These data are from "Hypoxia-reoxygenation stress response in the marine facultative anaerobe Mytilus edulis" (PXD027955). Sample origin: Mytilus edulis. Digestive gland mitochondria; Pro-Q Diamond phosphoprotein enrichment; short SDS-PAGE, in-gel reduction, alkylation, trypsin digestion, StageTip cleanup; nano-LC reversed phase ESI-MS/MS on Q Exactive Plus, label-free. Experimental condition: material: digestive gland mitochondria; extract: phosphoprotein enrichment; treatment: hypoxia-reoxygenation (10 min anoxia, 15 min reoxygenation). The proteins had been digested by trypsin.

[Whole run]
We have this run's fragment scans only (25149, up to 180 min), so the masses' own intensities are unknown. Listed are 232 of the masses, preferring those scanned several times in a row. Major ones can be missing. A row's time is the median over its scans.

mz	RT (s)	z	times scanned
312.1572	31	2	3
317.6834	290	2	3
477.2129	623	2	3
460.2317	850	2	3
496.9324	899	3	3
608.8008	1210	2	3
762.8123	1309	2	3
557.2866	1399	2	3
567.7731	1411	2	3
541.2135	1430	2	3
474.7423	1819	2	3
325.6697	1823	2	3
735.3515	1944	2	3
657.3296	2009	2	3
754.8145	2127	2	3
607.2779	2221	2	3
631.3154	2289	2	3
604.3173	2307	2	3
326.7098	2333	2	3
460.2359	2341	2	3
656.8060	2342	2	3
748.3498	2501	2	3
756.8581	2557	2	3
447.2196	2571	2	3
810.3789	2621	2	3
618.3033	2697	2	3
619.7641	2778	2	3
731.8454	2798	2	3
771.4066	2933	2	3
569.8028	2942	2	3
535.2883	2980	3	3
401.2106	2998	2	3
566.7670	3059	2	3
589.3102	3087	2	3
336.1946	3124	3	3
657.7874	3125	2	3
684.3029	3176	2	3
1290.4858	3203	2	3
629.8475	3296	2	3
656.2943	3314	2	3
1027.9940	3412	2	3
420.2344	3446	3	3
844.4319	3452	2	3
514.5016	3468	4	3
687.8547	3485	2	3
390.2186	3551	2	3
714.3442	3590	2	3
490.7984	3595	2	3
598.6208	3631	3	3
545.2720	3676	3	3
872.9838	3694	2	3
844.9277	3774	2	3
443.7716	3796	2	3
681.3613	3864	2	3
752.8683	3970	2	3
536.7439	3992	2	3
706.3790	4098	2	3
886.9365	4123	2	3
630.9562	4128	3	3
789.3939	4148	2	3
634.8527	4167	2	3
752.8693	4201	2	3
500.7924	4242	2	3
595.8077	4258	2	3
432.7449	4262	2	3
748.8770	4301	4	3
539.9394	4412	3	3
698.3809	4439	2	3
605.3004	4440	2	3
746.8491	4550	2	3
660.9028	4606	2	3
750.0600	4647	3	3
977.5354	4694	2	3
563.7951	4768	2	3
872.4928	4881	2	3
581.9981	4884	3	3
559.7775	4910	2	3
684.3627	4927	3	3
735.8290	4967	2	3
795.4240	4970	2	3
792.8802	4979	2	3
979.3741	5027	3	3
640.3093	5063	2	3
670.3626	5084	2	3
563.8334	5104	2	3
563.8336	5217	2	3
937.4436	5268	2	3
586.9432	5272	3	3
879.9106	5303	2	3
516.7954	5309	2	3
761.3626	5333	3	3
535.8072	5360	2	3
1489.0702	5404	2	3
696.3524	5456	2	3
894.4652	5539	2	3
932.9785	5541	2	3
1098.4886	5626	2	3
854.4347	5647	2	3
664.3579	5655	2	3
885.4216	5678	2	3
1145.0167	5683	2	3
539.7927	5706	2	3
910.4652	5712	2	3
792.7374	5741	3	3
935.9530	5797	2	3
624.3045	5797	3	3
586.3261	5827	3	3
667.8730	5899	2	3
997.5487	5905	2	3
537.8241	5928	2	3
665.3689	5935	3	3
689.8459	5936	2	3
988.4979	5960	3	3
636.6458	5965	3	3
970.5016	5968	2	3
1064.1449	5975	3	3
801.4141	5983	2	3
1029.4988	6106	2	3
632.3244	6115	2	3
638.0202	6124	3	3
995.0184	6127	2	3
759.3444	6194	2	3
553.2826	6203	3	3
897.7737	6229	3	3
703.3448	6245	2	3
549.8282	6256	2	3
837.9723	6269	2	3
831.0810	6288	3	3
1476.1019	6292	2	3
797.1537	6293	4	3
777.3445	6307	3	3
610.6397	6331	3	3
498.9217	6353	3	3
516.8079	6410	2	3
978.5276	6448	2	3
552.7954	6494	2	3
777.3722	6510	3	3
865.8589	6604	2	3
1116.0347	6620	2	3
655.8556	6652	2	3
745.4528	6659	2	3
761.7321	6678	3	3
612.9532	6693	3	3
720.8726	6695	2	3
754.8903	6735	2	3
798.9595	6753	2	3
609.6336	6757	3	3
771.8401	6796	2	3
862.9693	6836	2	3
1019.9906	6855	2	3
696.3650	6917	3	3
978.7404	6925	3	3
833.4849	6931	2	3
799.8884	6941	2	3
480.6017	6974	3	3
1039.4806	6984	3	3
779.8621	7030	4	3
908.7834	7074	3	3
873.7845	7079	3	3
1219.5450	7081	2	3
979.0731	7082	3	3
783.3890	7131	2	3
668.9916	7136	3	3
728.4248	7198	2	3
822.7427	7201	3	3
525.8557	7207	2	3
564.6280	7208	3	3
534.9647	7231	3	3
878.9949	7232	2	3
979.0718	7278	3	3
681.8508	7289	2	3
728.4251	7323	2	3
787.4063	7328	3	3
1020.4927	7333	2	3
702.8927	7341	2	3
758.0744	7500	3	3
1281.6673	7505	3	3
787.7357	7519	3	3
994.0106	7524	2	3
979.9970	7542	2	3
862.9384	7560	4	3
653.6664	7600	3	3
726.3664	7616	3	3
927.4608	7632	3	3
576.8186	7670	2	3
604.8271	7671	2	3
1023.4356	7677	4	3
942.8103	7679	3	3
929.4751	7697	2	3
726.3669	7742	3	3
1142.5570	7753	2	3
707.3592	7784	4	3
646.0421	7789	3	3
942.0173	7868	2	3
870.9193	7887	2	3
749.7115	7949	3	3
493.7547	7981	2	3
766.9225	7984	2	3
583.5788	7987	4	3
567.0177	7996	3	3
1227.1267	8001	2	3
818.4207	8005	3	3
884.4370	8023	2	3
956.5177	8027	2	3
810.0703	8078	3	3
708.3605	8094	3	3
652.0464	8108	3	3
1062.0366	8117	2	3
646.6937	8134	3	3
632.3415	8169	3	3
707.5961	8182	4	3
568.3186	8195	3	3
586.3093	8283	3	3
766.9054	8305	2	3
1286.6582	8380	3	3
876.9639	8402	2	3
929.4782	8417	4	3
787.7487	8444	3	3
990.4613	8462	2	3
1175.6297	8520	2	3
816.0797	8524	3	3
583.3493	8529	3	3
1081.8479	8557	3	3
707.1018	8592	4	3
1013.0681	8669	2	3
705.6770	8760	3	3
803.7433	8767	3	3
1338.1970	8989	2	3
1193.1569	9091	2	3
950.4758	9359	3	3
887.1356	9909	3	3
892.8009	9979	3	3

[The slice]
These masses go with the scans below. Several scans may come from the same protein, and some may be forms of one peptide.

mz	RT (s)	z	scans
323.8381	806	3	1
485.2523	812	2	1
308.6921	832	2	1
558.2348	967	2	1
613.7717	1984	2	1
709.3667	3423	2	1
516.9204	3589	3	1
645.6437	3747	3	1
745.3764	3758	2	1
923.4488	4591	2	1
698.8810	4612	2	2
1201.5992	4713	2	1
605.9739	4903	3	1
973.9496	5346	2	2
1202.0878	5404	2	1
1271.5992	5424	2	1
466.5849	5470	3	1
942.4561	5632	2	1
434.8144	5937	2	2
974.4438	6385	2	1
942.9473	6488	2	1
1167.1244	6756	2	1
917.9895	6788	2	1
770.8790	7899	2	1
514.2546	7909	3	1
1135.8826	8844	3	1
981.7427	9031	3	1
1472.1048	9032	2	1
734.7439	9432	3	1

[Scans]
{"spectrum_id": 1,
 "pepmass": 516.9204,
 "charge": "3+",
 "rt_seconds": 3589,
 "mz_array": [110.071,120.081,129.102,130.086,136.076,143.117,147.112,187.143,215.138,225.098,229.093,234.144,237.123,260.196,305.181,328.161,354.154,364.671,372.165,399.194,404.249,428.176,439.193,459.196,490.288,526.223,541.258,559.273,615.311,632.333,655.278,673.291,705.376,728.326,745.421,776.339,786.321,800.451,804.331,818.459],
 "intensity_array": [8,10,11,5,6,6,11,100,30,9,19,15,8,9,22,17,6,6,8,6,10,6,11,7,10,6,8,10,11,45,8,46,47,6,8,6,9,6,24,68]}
Fragment matches:
147.11 y1 +K
234.14 y2 +S
305.18 y3 +A
404.25 y4 +V
632.33 y6 +NN
745.42 y7 +I
372.17 b3 +FSH
459.20 b4 +S
673.29 b6 +VD
804.33 b7 +M
129.10 y1-18
130.09 y1-17
615.31 y6-17
354.15 b3-18
655.28 b6-18
786.32 b7-18
776.34 a7
328.16 internal NNV
399.19 internal NNVA
439.19 internal HSVD
110.07 immonium H
120.08 immonium F
Assignment: FSHSVDMINNVASK [0.99]

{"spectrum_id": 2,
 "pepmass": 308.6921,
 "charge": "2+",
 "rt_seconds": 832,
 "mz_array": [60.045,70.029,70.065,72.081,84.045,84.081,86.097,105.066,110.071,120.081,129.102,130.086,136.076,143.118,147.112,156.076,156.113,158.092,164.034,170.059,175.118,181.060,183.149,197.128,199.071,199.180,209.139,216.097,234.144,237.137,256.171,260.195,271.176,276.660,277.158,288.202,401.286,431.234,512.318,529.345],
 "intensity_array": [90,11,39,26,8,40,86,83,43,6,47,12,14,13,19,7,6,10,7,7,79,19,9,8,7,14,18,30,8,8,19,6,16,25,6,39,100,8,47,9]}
Fragment matches: no assignments
Assignment: unidentified

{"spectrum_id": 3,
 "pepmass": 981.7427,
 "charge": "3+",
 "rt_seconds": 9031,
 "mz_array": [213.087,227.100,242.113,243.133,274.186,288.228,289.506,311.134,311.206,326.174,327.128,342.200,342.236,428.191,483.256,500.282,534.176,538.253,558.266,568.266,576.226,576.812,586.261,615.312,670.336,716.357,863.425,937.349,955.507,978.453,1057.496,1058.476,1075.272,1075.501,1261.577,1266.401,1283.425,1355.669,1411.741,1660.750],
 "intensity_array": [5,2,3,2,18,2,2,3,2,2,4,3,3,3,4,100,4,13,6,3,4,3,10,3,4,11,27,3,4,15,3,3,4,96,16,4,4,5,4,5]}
Fragment matches:
274.19 y2 +VR
500.28 y4 +PE
615.31 y5 +D
716.36 y6 +T
863.43 y7 +F
978.45 y8 +D
1075.50 y9 +P
538.25 y9^2+
1261.58 y10 +W
1660.75 y15
1283.43 b10
483.26 y4-17
1057.50 y9-18
1058.48 y9-17
1266.40 b10-17
213.09 internal PD
227.10 internal PE
242.11 internal PGS
428.19 internal WPGS
576.23 internal PDFTD
586.26 internal PGSSAW
Assignment: DGNEYDGWC[Carbamidomethyl]WPGSSAWPDFTDPEVR [0.90]

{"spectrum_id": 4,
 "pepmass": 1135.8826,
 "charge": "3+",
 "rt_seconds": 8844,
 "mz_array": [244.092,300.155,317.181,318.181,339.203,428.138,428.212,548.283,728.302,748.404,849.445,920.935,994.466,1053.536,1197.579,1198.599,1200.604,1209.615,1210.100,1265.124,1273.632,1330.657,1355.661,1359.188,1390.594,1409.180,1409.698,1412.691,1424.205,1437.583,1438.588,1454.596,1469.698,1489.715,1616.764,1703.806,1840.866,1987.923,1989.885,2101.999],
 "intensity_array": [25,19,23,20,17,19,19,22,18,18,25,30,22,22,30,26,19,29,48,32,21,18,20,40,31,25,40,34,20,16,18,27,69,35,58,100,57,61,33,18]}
Fragment matches:
548.28 y4
748.40 y6 +SL
849.45 y7 +T
1053.54 y9 +GF
1197.58 y11 +GS
1355.66 y13 +GT
1412.69 y14 +G
1469.70 y15 +G
1616.76 y16 +F
1703.81 y17 +S
1840.87 y18 +H
920.94 y18^2+
1987.92 y19 +F
994.47 y19^2+
1209.62 y23^2+
1330.66 y25^2+ +LQ[Deamidated]
1359.19 y26^2+ +G
1409.70 y27^2+ +T
1489.72 y28^2+ +C[Carbamidomethyl]
300.16 b3 +LAD
428.21 b4 +Q
1200.60 y23-18^2+
1265.12 y24-18^2+
728.30 b7-18
244.09 internal DQ
318.18 internal GFL
Assignment: LADQC[Carbamidomethyl]TGLQ[Deamidated]GFLIFHSFGGGTGSGFTSLLMER [0.55]; alternatively LADQC[Carbamidomethyl]TGLQGFLIFHSFGGGTGSGFTSLLMER at M+1 [0.05]
The extra dalton could be deamidation or an isotope peak.

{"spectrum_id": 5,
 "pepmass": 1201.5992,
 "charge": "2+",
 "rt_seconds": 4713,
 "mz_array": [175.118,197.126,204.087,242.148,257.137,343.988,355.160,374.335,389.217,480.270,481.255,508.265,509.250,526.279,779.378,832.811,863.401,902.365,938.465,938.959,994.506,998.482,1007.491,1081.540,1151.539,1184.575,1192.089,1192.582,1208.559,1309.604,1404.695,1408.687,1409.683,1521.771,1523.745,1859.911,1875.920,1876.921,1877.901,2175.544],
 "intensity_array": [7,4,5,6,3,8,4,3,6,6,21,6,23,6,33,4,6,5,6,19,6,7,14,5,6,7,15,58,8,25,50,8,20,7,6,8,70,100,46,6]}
Fragment matches:
175.12 y1 +R
779.38 y7
1151.54 y10 +KED
1208.56 y11 +G
1309.60 y12 +T
1408.69 y13 +V
1521.77 y14 +L
1875.92 y17 +PEQ
938.47 y17^2+
242.15 b2 +QL
389.22 b3 +F
526.28 b4 +H
998.48 y18-17^2+
508.27 b4-18
509.25 b4-17
863.40 b7-17
1192.09 prec-18^2+
1192.58 prec-17^2+
355.16 internal PEQ
938.96 y17^2+ 13C
1409.68 y13 13C
1876.92 y17 13C
Assignment: QLFHPEQLVTGKEDAANNYAR at M+1 [0.90]

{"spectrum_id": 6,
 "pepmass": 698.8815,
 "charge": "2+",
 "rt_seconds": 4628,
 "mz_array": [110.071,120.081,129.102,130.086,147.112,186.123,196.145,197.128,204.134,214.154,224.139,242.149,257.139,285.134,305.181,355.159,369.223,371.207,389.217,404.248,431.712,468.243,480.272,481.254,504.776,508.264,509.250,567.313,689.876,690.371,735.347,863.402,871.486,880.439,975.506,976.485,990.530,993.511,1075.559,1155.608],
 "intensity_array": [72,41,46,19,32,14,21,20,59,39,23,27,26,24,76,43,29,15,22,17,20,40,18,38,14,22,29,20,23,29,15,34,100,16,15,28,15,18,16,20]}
Fragment matches:
147.11 y1 +K
204.13 y2 +G
305.18 y3 +T
404.25 y4 +V
871.49 y8
504.78 y9^2+ +H
1155.61 y10 +F
242.15 b2 +QL
389.22 b3 +F
993.51 b8
129.10 y1-18
130.09 y1-17
186.12 y2-18
990.53 y9-18
224.14 b2-18
371.21 b3-18
508.26 b4-18
509.25 b4-17
735.35 b6-17
863.40 b7-17
431.71 b7-18^2+
975.51 b8-18
976.49 b8-17
1075.56 b9-17
214.15 a2
689.88 prec-18^2+
690.37 prec-17^2+
257.14 internal FH-28
285.13 internal FH
355.16 internal PEQ
468.24 internal PEQL
567.31 internal PEQLV
110.07 immonium H
120.08 immonium F
Assignment: QLFHPEQLVTGK [0.99]

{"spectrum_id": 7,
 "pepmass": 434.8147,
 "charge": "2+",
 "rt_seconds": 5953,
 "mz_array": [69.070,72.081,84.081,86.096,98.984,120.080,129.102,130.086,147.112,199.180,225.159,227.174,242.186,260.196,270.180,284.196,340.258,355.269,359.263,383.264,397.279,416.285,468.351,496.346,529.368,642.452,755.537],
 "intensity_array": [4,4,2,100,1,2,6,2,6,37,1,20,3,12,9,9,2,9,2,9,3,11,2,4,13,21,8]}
Fragment matches:
147.11 y1 +K
260.20 y2 +L
359.26 y3 +V
416.29 y4 +G
529.37 y5 +L
642.45 y6 +I
755.54 y7 +L
227.17 b2 +IL
340.26 b3 +I
129.10 y1-18
130.09 y1-17
242.19 y2-18
199.18 a2
270.18 internal LGV
284.20 internal ILG
383.26 internal ILGV
397.28 internal LILG
72.08 immonium V
84.08 immonium K-17
86.10 immonium L/I
Assignment: ILILGVLK [0.99]

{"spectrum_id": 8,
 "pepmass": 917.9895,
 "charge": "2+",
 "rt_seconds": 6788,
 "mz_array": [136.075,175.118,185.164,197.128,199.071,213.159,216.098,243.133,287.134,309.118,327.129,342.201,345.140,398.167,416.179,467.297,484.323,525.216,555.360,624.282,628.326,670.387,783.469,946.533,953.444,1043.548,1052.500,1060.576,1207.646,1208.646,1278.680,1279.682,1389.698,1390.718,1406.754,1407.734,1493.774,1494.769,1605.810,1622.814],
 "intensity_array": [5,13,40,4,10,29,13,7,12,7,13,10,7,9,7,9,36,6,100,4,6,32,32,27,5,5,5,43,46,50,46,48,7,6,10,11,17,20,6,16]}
Fragment matches:
175.12 y1 +R
484.32 y4 +PVL
555.36 y5 +A
670.39 y6 +D
783.47 y7 +L
946.53 y8 +Y
1060.58 y9 +N
1207.65 y10 +F
1278.68 y11 +A
1493.77 y13 +SQ
1622.81 y14 +E
213.16 b2 +VI
342.20 b3 +E
628.33 b6 +SQA
1052.50 b9 +FNY
467.30 y4-17
1043.55 y9-17
185.16 a2
197.13 internal PV
216.10 internal SQ
243.13 internal IE
287.13 internal SQA
327.13 internal ESQ-18
345.14 internal ESQ
416.18 internal ESQA
136.08 immonium Y
1208.65 y10 13C
1279.68 y11 13C
1494.77 y13 13C
Assignment: VIESQAFNYLDAPVLR [0.99]

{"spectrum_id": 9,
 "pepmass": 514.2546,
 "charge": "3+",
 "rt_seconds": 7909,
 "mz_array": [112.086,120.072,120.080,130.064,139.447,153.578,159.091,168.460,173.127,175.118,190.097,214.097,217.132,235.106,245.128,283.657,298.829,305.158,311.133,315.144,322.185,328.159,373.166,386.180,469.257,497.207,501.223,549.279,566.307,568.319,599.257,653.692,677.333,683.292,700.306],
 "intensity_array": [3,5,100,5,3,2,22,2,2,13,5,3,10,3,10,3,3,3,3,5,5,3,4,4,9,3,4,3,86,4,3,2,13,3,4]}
Fragment matches:
175.12 y1 +R
322.19 y2 +F
469.26 y3 +F
566.31 y4 +P
283.66 y4^2+
373.17 b2 +WW
501.22 b3 +Q
305.16 y2-17
549.28 y4-17
677.33 y5-17
683.29 b6-17
217.13 internal PF-28
245.13 internal PF
315.14 internal WQ
328.16 internal QAGA
386.18 internal WQA
112.09 immonium R-17
120.08 immonium F
159.09 immonium W
Assignment: WWQAGAFQPFFR [0.99]

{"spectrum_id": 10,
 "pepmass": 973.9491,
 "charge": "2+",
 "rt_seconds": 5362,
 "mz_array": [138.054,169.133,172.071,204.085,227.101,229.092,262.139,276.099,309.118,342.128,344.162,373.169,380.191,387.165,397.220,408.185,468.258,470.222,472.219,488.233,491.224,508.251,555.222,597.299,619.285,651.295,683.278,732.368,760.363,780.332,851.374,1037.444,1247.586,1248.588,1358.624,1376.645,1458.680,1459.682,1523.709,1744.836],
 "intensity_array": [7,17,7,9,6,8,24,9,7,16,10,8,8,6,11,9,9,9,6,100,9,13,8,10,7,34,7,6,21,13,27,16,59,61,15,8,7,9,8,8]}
Fragment matches:
262.14 y2 +DK
488.23 y4 +PE
651.30 y5 +Y
780.33 y6 +E
851.37 y7 +A
1037.44 y8 +W
1247.59 y10 +PL
172.07 b2 +NG
229.09 b3 +G
373.17 y3-18
470.22 y4-18
1358.62 y11-17
1458.68 y12-64
309.12 b4-17
408.19 b5-17
508.25 b6-64
555.22 b6-17
683.28 b7-17
227.10 internal PE
276.10 internal M[Oxidation]Q
342.13 internal PED
344.16 internal PVM[Oxidation]
387.17 internal WAE
397.22 internal PLW
468.26 internal PLWA
472.22 internal PVM[Oxidation]Q
597.30 internal PLWAE
760.36 internal PLWAEY
1248.59 y10 13C
1459.68 y12-64 13C
Assignment: NGGPVM[Oxidation]QPLWAEYPEDK [0.99]

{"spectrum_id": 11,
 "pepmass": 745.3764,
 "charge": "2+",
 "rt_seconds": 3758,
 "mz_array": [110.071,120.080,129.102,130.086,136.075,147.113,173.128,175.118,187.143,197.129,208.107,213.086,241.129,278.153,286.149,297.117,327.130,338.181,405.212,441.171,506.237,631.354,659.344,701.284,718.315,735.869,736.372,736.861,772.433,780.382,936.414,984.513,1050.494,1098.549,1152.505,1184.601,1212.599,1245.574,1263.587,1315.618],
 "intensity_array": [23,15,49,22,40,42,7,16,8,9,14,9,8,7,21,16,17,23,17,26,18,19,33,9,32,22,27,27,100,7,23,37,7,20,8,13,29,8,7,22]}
Fragment matches:
147.11 y1 +K
278.15 y2 +M
506.24 y4 +NN
718.32 y6 +PD
286.15 b2 +RE
659.34 b5 +PYL
772.43 b6 +L
984.51 b8 +PD
1098.55 b9 +N
1212.60 b10 +N
129.10 y1-18
130.09 y1-17
701.28 y6-17
1315.62 y11-18
631.35 a5
1184.60 a10
736.37 prec-18^2+
736.86 prec-17^2+
213.09 internal PD
327.13 internal PDN
441.17 internal PDNN
136.08 immonium Y
Assignment: REPYLLPDNNMK [0.99]

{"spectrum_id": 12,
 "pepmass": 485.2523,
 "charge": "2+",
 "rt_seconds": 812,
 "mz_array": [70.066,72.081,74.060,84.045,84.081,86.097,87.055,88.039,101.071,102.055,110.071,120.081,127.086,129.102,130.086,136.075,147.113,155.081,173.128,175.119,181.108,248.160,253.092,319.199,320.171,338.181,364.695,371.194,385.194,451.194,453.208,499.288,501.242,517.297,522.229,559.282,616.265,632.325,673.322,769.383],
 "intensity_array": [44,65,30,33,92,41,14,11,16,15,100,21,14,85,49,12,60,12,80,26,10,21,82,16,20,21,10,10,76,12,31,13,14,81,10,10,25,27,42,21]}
Fragment matches:
147.11 y1 +K
248.16 y2 +T
319.20 y3 +A
517.30 y5 +PT
632.33 y6 +D
769.38 y7 +H
385.19 y7^2+
338.18 b3 +SLH
453.21 b4 +D
129.10 y1-18
130.09 y1-17
499.29 y5-18
320.17 b3-18
173.13 a2
253.09 internal HD
371.19 internal PTAT
451.19 internal HDPT
70.07 immonium P
74.06 immonium T
84.08 immonium K-17
86.10 immonium L/I
88.04 immonium D
110.07 immonium H
Assignment: SLHDPTATK [0.99]

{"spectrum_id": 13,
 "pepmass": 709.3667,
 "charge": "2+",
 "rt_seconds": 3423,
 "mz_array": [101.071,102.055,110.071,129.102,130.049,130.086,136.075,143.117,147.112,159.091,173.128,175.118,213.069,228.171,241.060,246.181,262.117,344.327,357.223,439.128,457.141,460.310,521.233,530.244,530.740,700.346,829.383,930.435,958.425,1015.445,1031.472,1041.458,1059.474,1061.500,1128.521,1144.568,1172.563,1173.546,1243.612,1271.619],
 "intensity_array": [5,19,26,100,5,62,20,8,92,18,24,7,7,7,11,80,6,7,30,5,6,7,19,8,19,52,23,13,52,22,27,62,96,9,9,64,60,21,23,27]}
Fragment matches:
147.11 y1 +K
246.18 y2 +V
460.31 y4 +TI
357.22 b3 +SIR
700.35 b6 +PMD
829.38 b7 +E
958.43 b8 +E
1059.47 b9 +T
530.24 b9^2+
1172.56 b10 +I
1271.62 b11 +V
129.10 y1-18
130.09 y1-17
228.17 y2-18
1041.46 b9-18
521.23 b9-18^2+
173.13 a2
930.44 a8
1031.47 a9
1144.57 a10
102.06 immonium E
Assignment: SIRPMDEETIVK [0.90]

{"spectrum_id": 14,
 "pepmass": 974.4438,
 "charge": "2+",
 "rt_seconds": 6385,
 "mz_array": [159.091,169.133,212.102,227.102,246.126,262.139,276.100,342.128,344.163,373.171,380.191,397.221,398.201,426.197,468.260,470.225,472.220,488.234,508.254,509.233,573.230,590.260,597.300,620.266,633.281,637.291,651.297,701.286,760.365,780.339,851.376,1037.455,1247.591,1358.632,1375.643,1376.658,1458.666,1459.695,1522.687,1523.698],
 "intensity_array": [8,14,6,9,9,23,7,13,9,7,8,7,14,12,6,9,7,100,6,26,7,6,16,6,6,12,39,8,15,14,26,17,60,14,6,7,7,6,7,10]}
Compared with scan 10, this peptide measures about 0.99 Da heavier. Shared peaks include that scan's y2, y4, y5, y6, y7, y8 and y10.
Fragment matches:
262.14 y2 +DK
488.23 y4 +PE
651.30 y5 +Y
780.34 y6 +E
851.38 y7 +A
1037.46 y8 +W
1247.59 y10 +PL
1375.64 y11 +Q
1522.69 y12 +M[Oxidation]
426.20 b5
573.23 b6 +M[Oxidation]
701.29 b7 +Q
373.17 y3-18
470.23 y4-18
633.28 y5-18
1358.63 y11-17
509.23 b6-64
637.29 b7-64
398.20 a5
212.10 internal GGP
227.10 internal PE
276.10 internal M[Oxidation]Q
342.13 internal PED
344.16 internal PVM[Oxidation]
397.22 internal PLW
468.26 internal PLWA
472.22 internal PVM[Oxidation]Q
597.30 internal PLWAE
760.37 internal PLWAEY
159.09 immonium W
1376.66 y11 13C
1523.70 y12 13C
Assignment: N[Deamidated]GGPVM[Oxidation]QPLWAEYPEDK [0.95]

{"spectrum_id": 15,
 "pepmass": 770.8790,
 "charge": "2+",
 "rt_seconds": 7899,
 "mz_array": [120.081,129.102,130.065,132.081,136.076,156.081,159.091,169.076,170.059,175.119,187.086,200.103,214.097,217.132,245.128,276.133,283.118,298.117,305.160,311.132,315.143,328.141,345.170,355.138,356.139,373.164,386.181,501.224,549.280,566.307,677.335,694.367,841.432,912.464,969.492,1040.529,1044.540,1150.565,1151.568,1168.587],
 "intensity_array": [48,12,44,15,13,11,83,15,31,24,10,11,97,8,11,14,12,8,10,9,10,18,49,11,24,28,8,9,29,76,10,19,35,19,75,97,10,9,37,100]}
Same neutral mass as scan 9, in a different charge state and at about the same time. Shared peaks include scan 9's b2, b3, y1 and y4.
Fragment matches:
175.12 y1 +R
566.31 y4 +PFF
694.37 y5 +Q
841.43 y6 +F
912.46 y7 +A
969.49 y8 +G
1040.53 y9 +A
1168.59 y10 +Q
373.16 b2 +WW
501.22 b3 +Q
305.16 y2-17
549.28 y4-17
677.34 y5-17
1151.57 y10-17
345.17 a2
200.10 internal QA
217.13 internal PF-28
245.13 internal PF
276.13 internal FQ
315.14 internal WQ
386.18 internal WQA
120.08 immonium F
159.09 immonium W
Assignment: WWQAGAFQPFFR [0.99]

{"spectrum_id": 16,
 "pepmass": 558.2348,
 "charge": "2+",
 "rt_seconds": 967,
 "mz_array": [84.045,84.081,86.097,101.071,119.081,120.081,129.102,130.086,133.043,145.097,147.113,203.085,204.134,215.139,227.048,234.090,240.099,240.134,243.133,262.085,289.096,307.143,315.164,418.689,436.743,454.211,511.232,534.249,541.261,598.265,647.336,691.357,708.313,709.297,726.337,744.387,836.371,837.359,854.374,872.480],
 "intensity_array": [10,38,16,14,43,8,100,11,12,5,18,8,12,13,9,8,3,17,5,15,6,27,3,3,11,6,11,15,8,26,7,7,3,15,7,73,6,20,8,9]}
Fragment matches:
147.11 y1 +K
307.14 y2 +C[Carbamidomethyl]
454.21 y3 +F
511.23 y4 +G
598.27 y5 +S
854.37 y7 +QQ
262.09 b2 +TC[Carbamidomethyl]
129.10 y1-18
130.09 y1-17
708.31 y6-18
709.30 y6-17
836.37 y7-18
837.36 y7-17
418.69 y7-18^2+
234.09 a2
84.05 immonium Q-17
84.08 immonium K-17
101.07 immonium Q
120.08 immonium F
133.04 immonium C(cam)
Assignment: TC[Carbamidomethyl]QQSGFC[Carbamidomethyl]K [0.99]

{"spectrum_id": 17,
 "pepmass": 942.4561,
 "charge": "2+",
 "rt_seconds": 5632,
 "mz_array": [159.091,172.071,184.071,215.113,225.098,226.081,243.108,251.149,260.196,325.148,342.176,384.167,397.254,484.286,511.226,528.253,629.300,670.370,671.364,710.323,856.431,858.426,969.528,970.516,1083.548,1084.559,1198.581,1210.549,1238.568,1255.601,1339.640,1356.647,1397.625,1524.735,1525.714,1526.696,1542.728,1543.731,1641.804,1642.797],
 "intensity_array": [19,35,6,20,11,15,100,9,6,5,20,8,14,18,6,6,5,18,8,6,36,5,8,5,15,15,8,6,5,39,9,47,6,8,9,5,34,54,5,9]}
Fragment matches:
260.20 y2 +LK
397.25 y3 +H
484.29 y4 +S
670.37 y5 +W
856.43 y7 +GE
1083.55 y9 +NI
1198.58 y10 +D
1255.60 y11 +G
1356.65 y12 +T
1542.73 y13 +W
1641.80 y14 +V
172.07 b2 +NG
243.11 b3 +A
342.18 b4 +V
528.25 b5 +W
629.30 b6 +T
1238.57 y11-17
1525.71 y13-17
225.10 b3-18
226.08 b3-17
325.15 b4-17
511.23 b5-17
215.11 a3
251.15 internal HL
159.09 immonium W
1084.56 y9 13C
1543.73 y13 13C
1642.80 y14 13C
Assignment: NGAVWTGDNIGEWSHLK [0.99]

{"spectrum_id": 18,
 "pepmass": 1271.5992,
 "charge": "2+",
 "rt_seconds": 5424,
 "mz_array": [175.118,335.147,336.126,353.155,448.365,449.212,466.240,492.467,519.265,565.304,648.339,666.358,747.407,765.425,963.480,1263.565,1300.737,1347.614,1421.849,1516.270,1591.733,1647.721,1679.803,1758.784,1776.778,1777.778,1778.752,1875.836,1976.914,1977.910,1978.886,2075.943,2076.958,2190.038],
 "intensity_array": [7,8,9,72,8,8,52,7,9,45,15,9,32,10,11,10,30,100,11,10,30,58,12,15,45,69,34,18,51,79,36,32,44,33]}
Fragment matches:
175.12 y1 +R
519.27 y4 +IC[Carbamidomethyl]A
1347.61 y12
1647.72 y15 +GGW
1776.78 y16 +E
1875.84 y17 +V
1976.91 y18 +T
2075.94 y19 +V
353.16 b3 +TNH
466.24 b4 +L
565.30 b5 +V
666.36 b6 +T
765.43 b7 +V
1758.78 y16-18
335.15 b3-18
336.13 b3-17
449.21 b4-17
648.34 b6-18
747.41 b7-18
1777.78 y16 13C
1977.91 y18 13C
2076.96 y19 13C
Assignment: TNHLVTVEGGWPQC[Carbamidomethyl]GIGSEIC[Carbamidomethyl]AR at M+1 [0.90]

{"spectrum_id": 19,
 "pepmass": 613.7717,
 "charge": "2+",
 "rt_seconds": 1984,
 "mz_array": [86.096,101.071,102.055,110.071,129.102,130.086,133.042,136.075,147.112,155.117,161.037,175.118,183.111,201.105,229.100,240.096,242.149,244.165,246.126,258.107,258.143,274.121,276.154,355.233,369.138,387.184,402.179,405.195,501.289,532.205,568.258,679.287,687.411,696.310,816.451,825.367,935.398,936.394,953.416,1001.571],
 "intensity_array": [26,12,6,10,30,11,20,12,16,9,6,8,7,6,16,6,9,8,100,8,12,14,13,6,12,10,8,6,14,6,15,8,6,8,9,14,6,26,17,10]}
Fragment matches:
147.11 y1 +K
276.15 y2 +E
405.20 y3 +E
568.26 y4 +Y
696.31 y5 +Q
953.42 y7 +QE
274.12 b2 +C[Carbamidomethyl]L
402.18 b3 +Q
129.10 y1-18
130.09 y1-17
258.14 y2-18
387.18 y3-18
679.29 y5-17
935.40 y7-18
936.39 y7-17
133.04 a1
246.13 a2
240.10 internal QE-18
242.15 internal LQ
258.11 internal QE
86.10 immonium L/I
101.07 immonium Q
102.06 immonium E
136.08 immonium Y
Assignment: C[Carbamidomethyl]LQEQYEEK [0.99]

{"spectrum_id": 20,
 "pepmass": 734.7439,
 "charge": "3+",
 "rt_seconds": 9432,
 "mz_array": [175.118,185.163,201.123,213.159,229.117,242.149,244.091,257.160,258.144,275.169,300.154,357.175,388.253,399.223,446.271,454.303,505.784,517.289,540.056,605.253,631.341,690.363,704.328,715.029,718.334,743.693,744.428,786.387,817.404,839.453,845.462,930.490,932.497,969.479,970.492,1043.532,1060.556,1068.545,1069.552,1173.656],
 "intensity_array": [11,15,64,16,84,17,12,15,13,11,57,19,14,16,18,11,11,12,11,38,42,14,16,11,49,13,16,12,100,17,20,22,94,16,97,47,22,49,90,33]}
Fragment matches:
275.17 y2 +QK
388.25 y3 +I
517.29 y4 +E
631.34 y5 +N
744.43 y6 +L
845.46 y7 +T
932.50 y8 +S
1060.56 y9 +Q
1173.66 y10 +L
605.25 b6
718.33 b7 +I
817.40 b8 +V
930.49 b9 +I
257.16 y2-18
258.14 y2-17
1043.53 y9-17
185.16 internal IV-28
213.16 internal IV
242.15 internal LQ
244.09 internal NE
357.18 internal LNE
Assignment: AGFEEAIVIVLQSTLNEIQK [0.90]

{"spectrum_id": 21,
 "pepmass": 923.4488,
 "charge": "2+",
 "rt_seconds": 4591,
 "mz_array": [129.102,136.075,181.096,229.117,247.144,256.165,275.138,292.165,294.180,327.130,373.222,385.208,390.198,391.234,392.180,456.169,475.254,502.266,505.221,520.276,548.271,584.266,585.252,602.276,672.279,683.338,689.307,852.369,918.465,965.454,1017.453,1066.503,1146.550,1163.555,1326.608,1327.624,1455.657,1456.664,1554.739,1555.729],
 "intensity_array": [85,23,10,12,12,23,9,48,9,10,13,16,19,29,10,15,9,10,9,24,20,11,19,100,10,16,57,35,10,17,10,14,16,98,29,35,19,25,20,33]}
Fragment matches:
390.20 y3 +NEK
505.22 y4 +D
602.28 y5 +P
689.31 y6 +S
852.37 y7 +Y
965.45 y8 +L
1066.50 y9 +T
1163.56 y10 +P
1326.61 y11 +Y
1455.66 y12 +E
1554.74 y13 +V
292.17 b2 +YK
391.23 b3 +V
520.28 b4 +E
683.34 b5 +Y
129.10 y1-18
584.27 y5-18
585.25 y5-17
672.28 y6-17
275.14 b2-17
373.22 b3-18
502.27 b4-18
229.12 internal VE
327.13 internal PDN
392.18 internal VEY
456.17 internal PDNE
475.25 internal YPTL
136.08 immonium Y
1456.66 y12 13C
Assignment: YKVEYPTLYSPDNEK [0.99]

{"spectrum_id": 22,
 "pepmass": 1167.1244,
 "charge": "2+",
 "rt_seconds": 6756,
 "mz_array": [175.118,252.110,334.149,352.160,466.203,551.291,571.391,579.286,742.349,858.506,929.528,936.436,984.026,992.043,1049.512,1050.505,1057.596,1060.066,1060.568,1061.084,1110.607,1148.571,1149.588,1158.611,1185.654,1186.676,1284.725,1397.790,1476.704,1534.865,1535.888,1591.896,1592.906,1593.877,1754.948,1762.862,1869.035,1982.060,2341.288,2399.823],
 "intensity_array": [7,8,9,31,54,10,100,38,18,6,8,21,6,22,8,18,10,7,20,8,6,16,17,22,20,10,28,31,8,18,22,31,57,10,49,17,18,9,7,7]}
Fragment matches:
175.12 y1 +R
571.39 y5
858.51 y8 +TAD
1057.60 y10 +QA
1185.65 y11 +Q
1284.73 y12 +V
1534.87 y14 +HL
1591.90 y15 +G
1754.95 y16 +Y
1982.06 y18 +NI
1060.07 y19^2+ +H
352.16 b3 +DVH
466.20 b4 +N
579.29 b5 +I
742.35 b6 +Y
936.44 b8 +GH
1049.51 b9 +L
1148.57 b10 +V
334.15 b3-18
551.29 a5
1158.61 prec-17^2+
252.11 internal HN
1592.91 y15 13C
Assignment: DVHNIYGHLVQQATADGLILR [0.99]

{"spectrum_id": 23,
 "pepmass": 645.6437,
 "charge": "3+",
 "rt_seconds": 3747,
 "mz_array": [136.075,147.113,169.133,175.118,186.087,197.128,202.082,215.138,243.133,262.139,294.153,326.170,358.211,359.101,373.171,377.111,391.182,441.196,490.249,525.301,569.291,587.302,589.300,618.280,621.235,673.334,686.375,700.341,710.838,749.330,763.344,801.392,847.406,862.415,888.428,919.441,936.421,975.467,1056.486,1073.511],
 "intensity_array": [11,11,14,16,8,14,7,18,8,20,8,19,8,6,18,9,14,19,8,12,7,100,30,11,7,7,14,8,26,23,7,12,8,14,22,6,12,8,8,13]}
Fragment matches:
147.11 y1 +K
262.14 y2 +D
391.18 y3 +E
490.25 y4 +V
587.30 y5 +P
294.15 y5^2+
686.38 y6 +V
801.39 y7 +D
888.43 y8 +S
1073.51 y10 +GQ
749.33 b6
862.42 b7 +I
919.44 b8 +G
373.17 y3-18
569.29 y5-18
1056.49 y10-17
169.13 internal VP-28
186.09 internal GQ
197.13 internal VP
326.17 internal PVE
359.10 internal DTC[Carbamidomethyl]-18
377.11 internal DTC[Carbamidomethyl]
441.20 internal PVED
Assignment: LKDTC[Carbamidomethyl]MIGQSDVPVEDK [0.99]

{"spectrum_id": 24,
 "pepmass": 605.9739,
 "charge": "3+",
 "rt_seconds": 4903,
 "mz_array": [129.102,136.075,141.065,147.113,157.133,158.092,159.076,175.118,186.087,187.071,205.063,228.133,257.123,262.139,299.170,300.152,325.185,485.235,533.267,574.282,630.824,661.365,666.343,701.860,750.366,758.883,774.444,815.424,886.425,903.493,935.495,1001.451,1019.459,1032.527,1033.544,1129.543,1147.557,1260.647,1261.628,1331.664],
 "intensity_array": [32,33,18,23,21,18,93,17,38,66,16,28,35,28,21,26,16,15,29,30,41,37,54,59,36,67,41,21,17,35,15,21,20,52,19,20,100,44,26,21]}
Fragment matches:
147.11 y1 +K
262.14 y2 +D
533.27 y4 +RD
661.37 y5 +K
774.44 y6 +I
903.49 y7 +E
1032.53 y8 +E
1147.56 y9 +D
574.28 y9^2+
1260.65 y10 +I
630.82 y10^2+
666.34 y11^2+ +A
701.86 y12^2+ +A
758.88 y13^2+ +N
815.42 y14^2+ +L
187.07 b2 +DA
300.15 b3 +L
485.24 b5 +NA
129.10 y1-18
1129.54 y9-18
750.37 y13-17^2+
159.08 a2
158.09 internal NA-28
186.09 internal NA
228.13 internal LN
257.12 internal NAA
299.17 internal ALN
Assignment: DALNAAIDEEIKRDDK [0.99]

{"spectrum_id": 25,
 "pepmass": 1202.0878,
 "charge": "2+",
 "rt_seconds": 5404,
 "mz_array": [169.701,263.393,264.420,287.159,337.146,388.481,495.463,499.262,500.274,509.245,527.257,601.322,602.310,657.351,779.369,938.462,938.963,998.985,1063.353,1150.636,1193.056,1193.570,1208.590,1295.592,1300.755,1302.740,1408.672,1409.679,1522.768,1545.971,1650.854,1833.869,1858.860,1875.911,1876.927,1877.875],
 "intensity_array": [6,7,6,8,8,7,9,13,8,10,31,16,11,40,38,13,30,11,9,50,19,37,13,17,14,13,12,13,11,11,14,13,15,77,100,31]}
Fragment matches:
779.37 y7
1295.59 y12
1408.67 y13 +I
1875.91 y17
938.46 y17^2+
527.26 b4
1858.86 y17-17
509.25 b4-18
499.26 a4
1193.06 prec-17^2+
938.96 y17^2+ 13C
1409.68 y13 13C
1876.93 y17 13C
Assignment: ELFHPEQLISGKEDAANNYAR at M+1 [0.60]

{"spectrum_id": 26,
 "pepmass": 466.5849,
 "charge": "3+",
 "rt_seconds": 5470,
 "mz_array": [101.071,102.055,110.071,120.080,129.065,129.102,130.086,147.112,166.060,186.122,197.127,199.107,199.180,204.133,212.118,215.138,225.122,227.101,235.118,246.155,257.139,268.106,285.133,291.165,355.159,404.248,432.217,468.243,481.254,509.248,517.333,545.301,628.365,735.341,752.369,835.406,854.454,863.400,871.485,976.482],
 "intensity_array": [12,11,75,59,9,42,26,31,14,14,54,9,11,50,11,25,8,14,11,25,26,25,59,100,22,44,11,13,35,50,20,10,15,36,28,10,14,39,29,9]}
Fragment matches:
147.11 y1 +K
204.13 y2 +G
291.17 y3 +S
404.25 y4 +I
517.33 y5 +L
871.49 y8 +PEQ
129.10 y1-18
130.09 y1-17
186.12 y2-18
628.37 y6-17
854.45 y8-17
225.12 b2-18
509.25 b4-18
735.34 b6-18
863.40 b7-18
976.48 b8-18
102.06 a1
215.14 a2
199.11 internal PE-28
227.10 internal PE
235.12 internal HP
257.14 internal FH-28
285.13 internal FH
355.16 internal PEQ
468.24 internal PEQL
101.07 immonium Q
110.07 immonium H
120.08 immonium F
Assignment: ELFHPEQLISGK [0.99]

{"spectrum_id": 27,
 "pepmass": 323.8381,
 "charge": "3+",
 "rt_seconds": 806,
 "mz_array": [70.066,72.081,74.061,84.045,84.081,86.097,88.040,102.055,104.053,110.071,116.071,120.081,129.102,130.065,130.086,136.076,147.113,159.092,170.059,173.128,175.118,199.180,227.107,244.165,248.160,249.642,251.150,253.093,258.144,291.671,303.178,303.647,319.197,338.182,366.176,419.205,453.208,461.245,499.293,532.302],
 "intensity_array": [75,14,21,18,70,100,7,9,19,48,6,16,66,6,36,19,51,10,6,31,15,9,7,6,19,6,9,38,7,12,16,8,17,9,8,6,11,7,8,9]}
Same neutral mass as scan 12, at another charge and at about the same time. The peaks in common include that scan's b3, b4, y1, y2 and y3.
Fragment matches:
147.11 y1 +K
74.06 y1^2+
248.16 y2 +T
319.20 y3 +A
338.18 b3 +SLH
453.21 b4 +D
227.11 b4^2+
129.10 y1-18
130.09 y1-17
116.07 y2-17^2+
173.13 a2
251.15 internal LH
253.09 internal HD
366.18 internal LHD
70.07 immonium P
84.08 immonium K-17
86.10 immonium L/I
88.04 immonium D
110.07 immonium H
Assignment: SLHDPTATK [0.99]

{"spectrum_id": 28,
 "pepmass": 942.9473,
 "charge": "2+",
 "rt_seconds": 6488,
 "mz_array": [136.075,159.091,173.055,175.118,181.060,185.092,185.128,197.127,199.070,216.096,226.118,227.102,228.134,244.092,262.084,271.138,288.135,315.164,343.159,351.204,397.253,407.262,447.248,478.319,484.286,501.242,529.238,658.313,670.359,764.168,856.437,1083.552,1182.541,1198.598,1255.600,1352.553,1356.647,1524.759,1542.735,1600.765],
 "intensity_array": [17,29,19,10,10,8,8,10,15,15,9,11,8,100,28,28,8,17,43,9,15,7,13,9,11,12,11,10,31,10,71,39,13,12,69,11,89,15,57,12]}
Relative to scan 17, the neutral mass is about 0.98 Da heavier. Recurring here: that scan's y3, y4, y5, y9, y11, y12 and y13. Shifted by that mass: scan 17's b2 to 173.06, b3 to 244.09, b4 to 343.16, b5 to 529.24.
Fragment matches:
397.25 y3 +HLK
484.29 y4 +S
670.36 y5 +W
1083.55 y9
1255.60 y11 +GD
1356.65 y12 +T
1542.74 y13 +W
173.06 b2 +N[Deamidated]G
244.09 b3 +A
343.16 b4 +V
529.24 b5 +W
216.10 a3
315.16 a4
501.24 a5
228.13 internal NI
288.14 internal WT
159.09 immonium W
Assignment: N[Deamidated]GAVWTGDNIGEWSHLK [0.95]

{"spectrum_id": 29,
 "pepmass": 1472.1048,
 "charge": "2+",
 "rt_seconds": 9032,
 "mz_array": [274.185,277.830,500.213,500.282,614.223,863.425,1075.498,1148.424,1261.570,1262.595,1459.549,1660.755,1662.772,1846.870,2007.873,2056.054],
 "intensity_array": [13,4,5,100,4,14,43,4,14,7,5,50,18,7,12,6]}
Same neutral mass as scan 3, at another charge and at about the same time. The peaks in common include that scan's y2, y4, y7, y9, y10 and y15.
Fragment matches:
274.19 y2 +VR
500.28 y4 +PE
863.43 y7 +FTD
1075.50 y9 +PD
1261.57 y10 +W
1660.76 y15
1846.87 y16 +W
Assignment: DGNEYDGWC[Carbamidomethyl]WPGSSAWPDFTDPEVR [0.90]

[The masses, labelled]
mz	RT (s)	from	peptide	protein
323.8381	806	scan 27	SLHDPTATK	APMAP (A0A8S3T417)
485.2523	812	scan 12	SLHDPTATK	APMAP (A0A8S3T417)
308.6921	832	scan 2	unlabelled	-
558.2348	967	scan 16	TC[Carbamidomethyl]QQSGFC[Carbamidomethyl]K	Glucosidase II subunit alpha (A0A8S3QER1)
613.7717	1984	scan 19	C[Carbamidomethyl]LQEQYEEK	1-phosphatidylinositol 4,5-bisphosphate phosphodiesterase (A0A8S3SHQ6)
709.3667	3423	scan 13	SIRPMDEETIVK	Pyruvate dehydrogenase E1 component subunit beta (A0A8S3T3Y9)
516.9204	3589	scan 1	FSHSVDMINNVASK	Glucosidase II subunit alpha (A0A8S3QER1)
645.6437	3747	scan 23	LKDTC[Carbamidomethyl]MIGQSDVPVEDK	1-phosphatidylinositol 4,5-bisphosphate phosphodiesterase (A0A8S3SHQ6)
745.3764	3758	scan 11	REPYLLPDNNMK	Glucosidase II subunit alpha (A0A8S3QER1)
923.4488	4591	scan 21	YKVEYPTLYSPDNEK	Glutathione S-transferase 3, mitochondrial (A0A8S3VIE3)
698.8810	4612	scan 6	QLFHPEQLVTGK	a variant or close relative of Tubulin alpha chain (A0A8S3S9R3)
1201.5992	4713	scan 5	QLFHPEQLVTGKEDAANNYAR at M+1	a variant or close relative of Tubulin alpha chain (A0A8S3S9R3)
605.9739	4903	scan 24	DALNAAIDEEIKRDDK	Pyruvate dehydrogenase E1 component subunit beta (A0A8S3T3Y9)
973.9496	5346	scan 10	NGGPVM[Oxidation]QPLWAEYPEDK	Glucosidase II subunit alpha (A0A8S3QER1)
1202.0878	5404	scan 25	ELFHPEQLISGKEDAANNYAR at M+1 (uncertain)	a variant or close relative of Tubulin alpha chain (A0A8S3S9R3), if the peptide is right
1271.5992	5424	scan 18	TNHLVTVEGGWPQC[Carbamidomethyl]GIGSEIC[Carbamidomethyl]AR at M+1	Pyruvate dehydrogenase E1 component subunit beta (A0A8S3T3Y9)
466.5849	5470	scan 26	ELFHPEQLISGK	a variant or close relative of Tubulin alpha chain (A0A8S3S9R3)
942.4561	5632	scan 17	NGAVWTGDNIGEWSHLK	Glucosidase II subunit alpha (A0A8S3QER1)
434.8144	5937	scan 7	ILILGVLK	Glucosidase II subunit alpha (A0A8S3QER1)
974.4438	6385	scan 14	N[Deamidated]GGPVM[Oxidation]QPLWAEYPEDK	Glucosidase II subunit alpha (A0A8S3QER1)
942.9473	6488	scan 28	N[Deamidated]GAVWTGDNIGEWSHLK	Glucosidase II subunit alpha (A0A8S3QER1)
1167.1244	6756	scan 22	DVHNIYGHLVQQATADGLILR	Glucosidase II subunit alpha (A0A8S3QER1)
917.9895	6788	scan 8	VIESQAFNYLDAPVLR	Pyruvate dehydrogenase E1 component subunit beta (A0A8S3T3Y9)
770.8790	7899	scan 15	WWQAGAFQPFFR	Glucosidase II subunit alpha (A0A8S3QER1)
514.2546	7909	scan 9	WWQAGAFQPFFR	Glucosidase II subunit alpha (A0A8S3QER1)
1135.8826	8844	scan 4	LADQC[Carbamidomethyl]TGLQ[Deamidated]GFLIFHSFGGGTGSGFTSLLMER (uncertain)	Tubulin alpha chain (A0A8S3S9R3), if the peptide is right
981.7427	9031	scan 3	DGNEYDGWC[Carbamidomethyl]WPGSSAWPDFTDPEVR	Glucosidase II subunit alpha (A0A8S3QER1)
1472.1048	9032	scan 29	DGNEYDGWC[Carbamidomethyl]WPGSSAWPDFTDPEVR	Glucosidase II subunit alpha (A0A8S3QER1)
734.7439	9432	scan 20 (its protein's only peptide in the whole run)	AGFEEAIVIVLQSTLNEIQK	Translation initiation factor eIF2B subunit gamma (A0A8S3R8L8) (rests on one peptide)

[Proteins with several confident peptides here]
- Scans 1, 3, 7, 9, 10, 11, 14, 15, 16, 17, 22, 28 and 29: 9 peptides of Glucosidase II subunit alpha (MEDL_10364, A0A8S3QER1). These scans cover residues 33-41, 417-430, 465-489, 541-561, 582-598, 634-645, 655-666, 692-708 and 851-858 of its 903 residues.
- Scans 5, 6 and 26: 3 peptides of Tubulin alpha chain (MEDL_28914, A0A8S3S9R3) or of its close relatives. Scans 4 and 25 may belong here too.
- Scans 8, 13, 18 and 24: 4 peptides of Pyruvate dehydrogenase E1 component subunit beta (MEDL_38366, A0A8S3T3Y9). These scans cover residues 37-52, 270-281 and 286-324 of its 360 residues.
- Scans 19 and 23: 2 peptides of 1-phosphatidylinositol 4,5-bisphosphate phosphodiesterase (MEDL_34141, A0A8S3SHQ6). These scans cover residues 86-102 and 1180-1188 of its 1210 residues.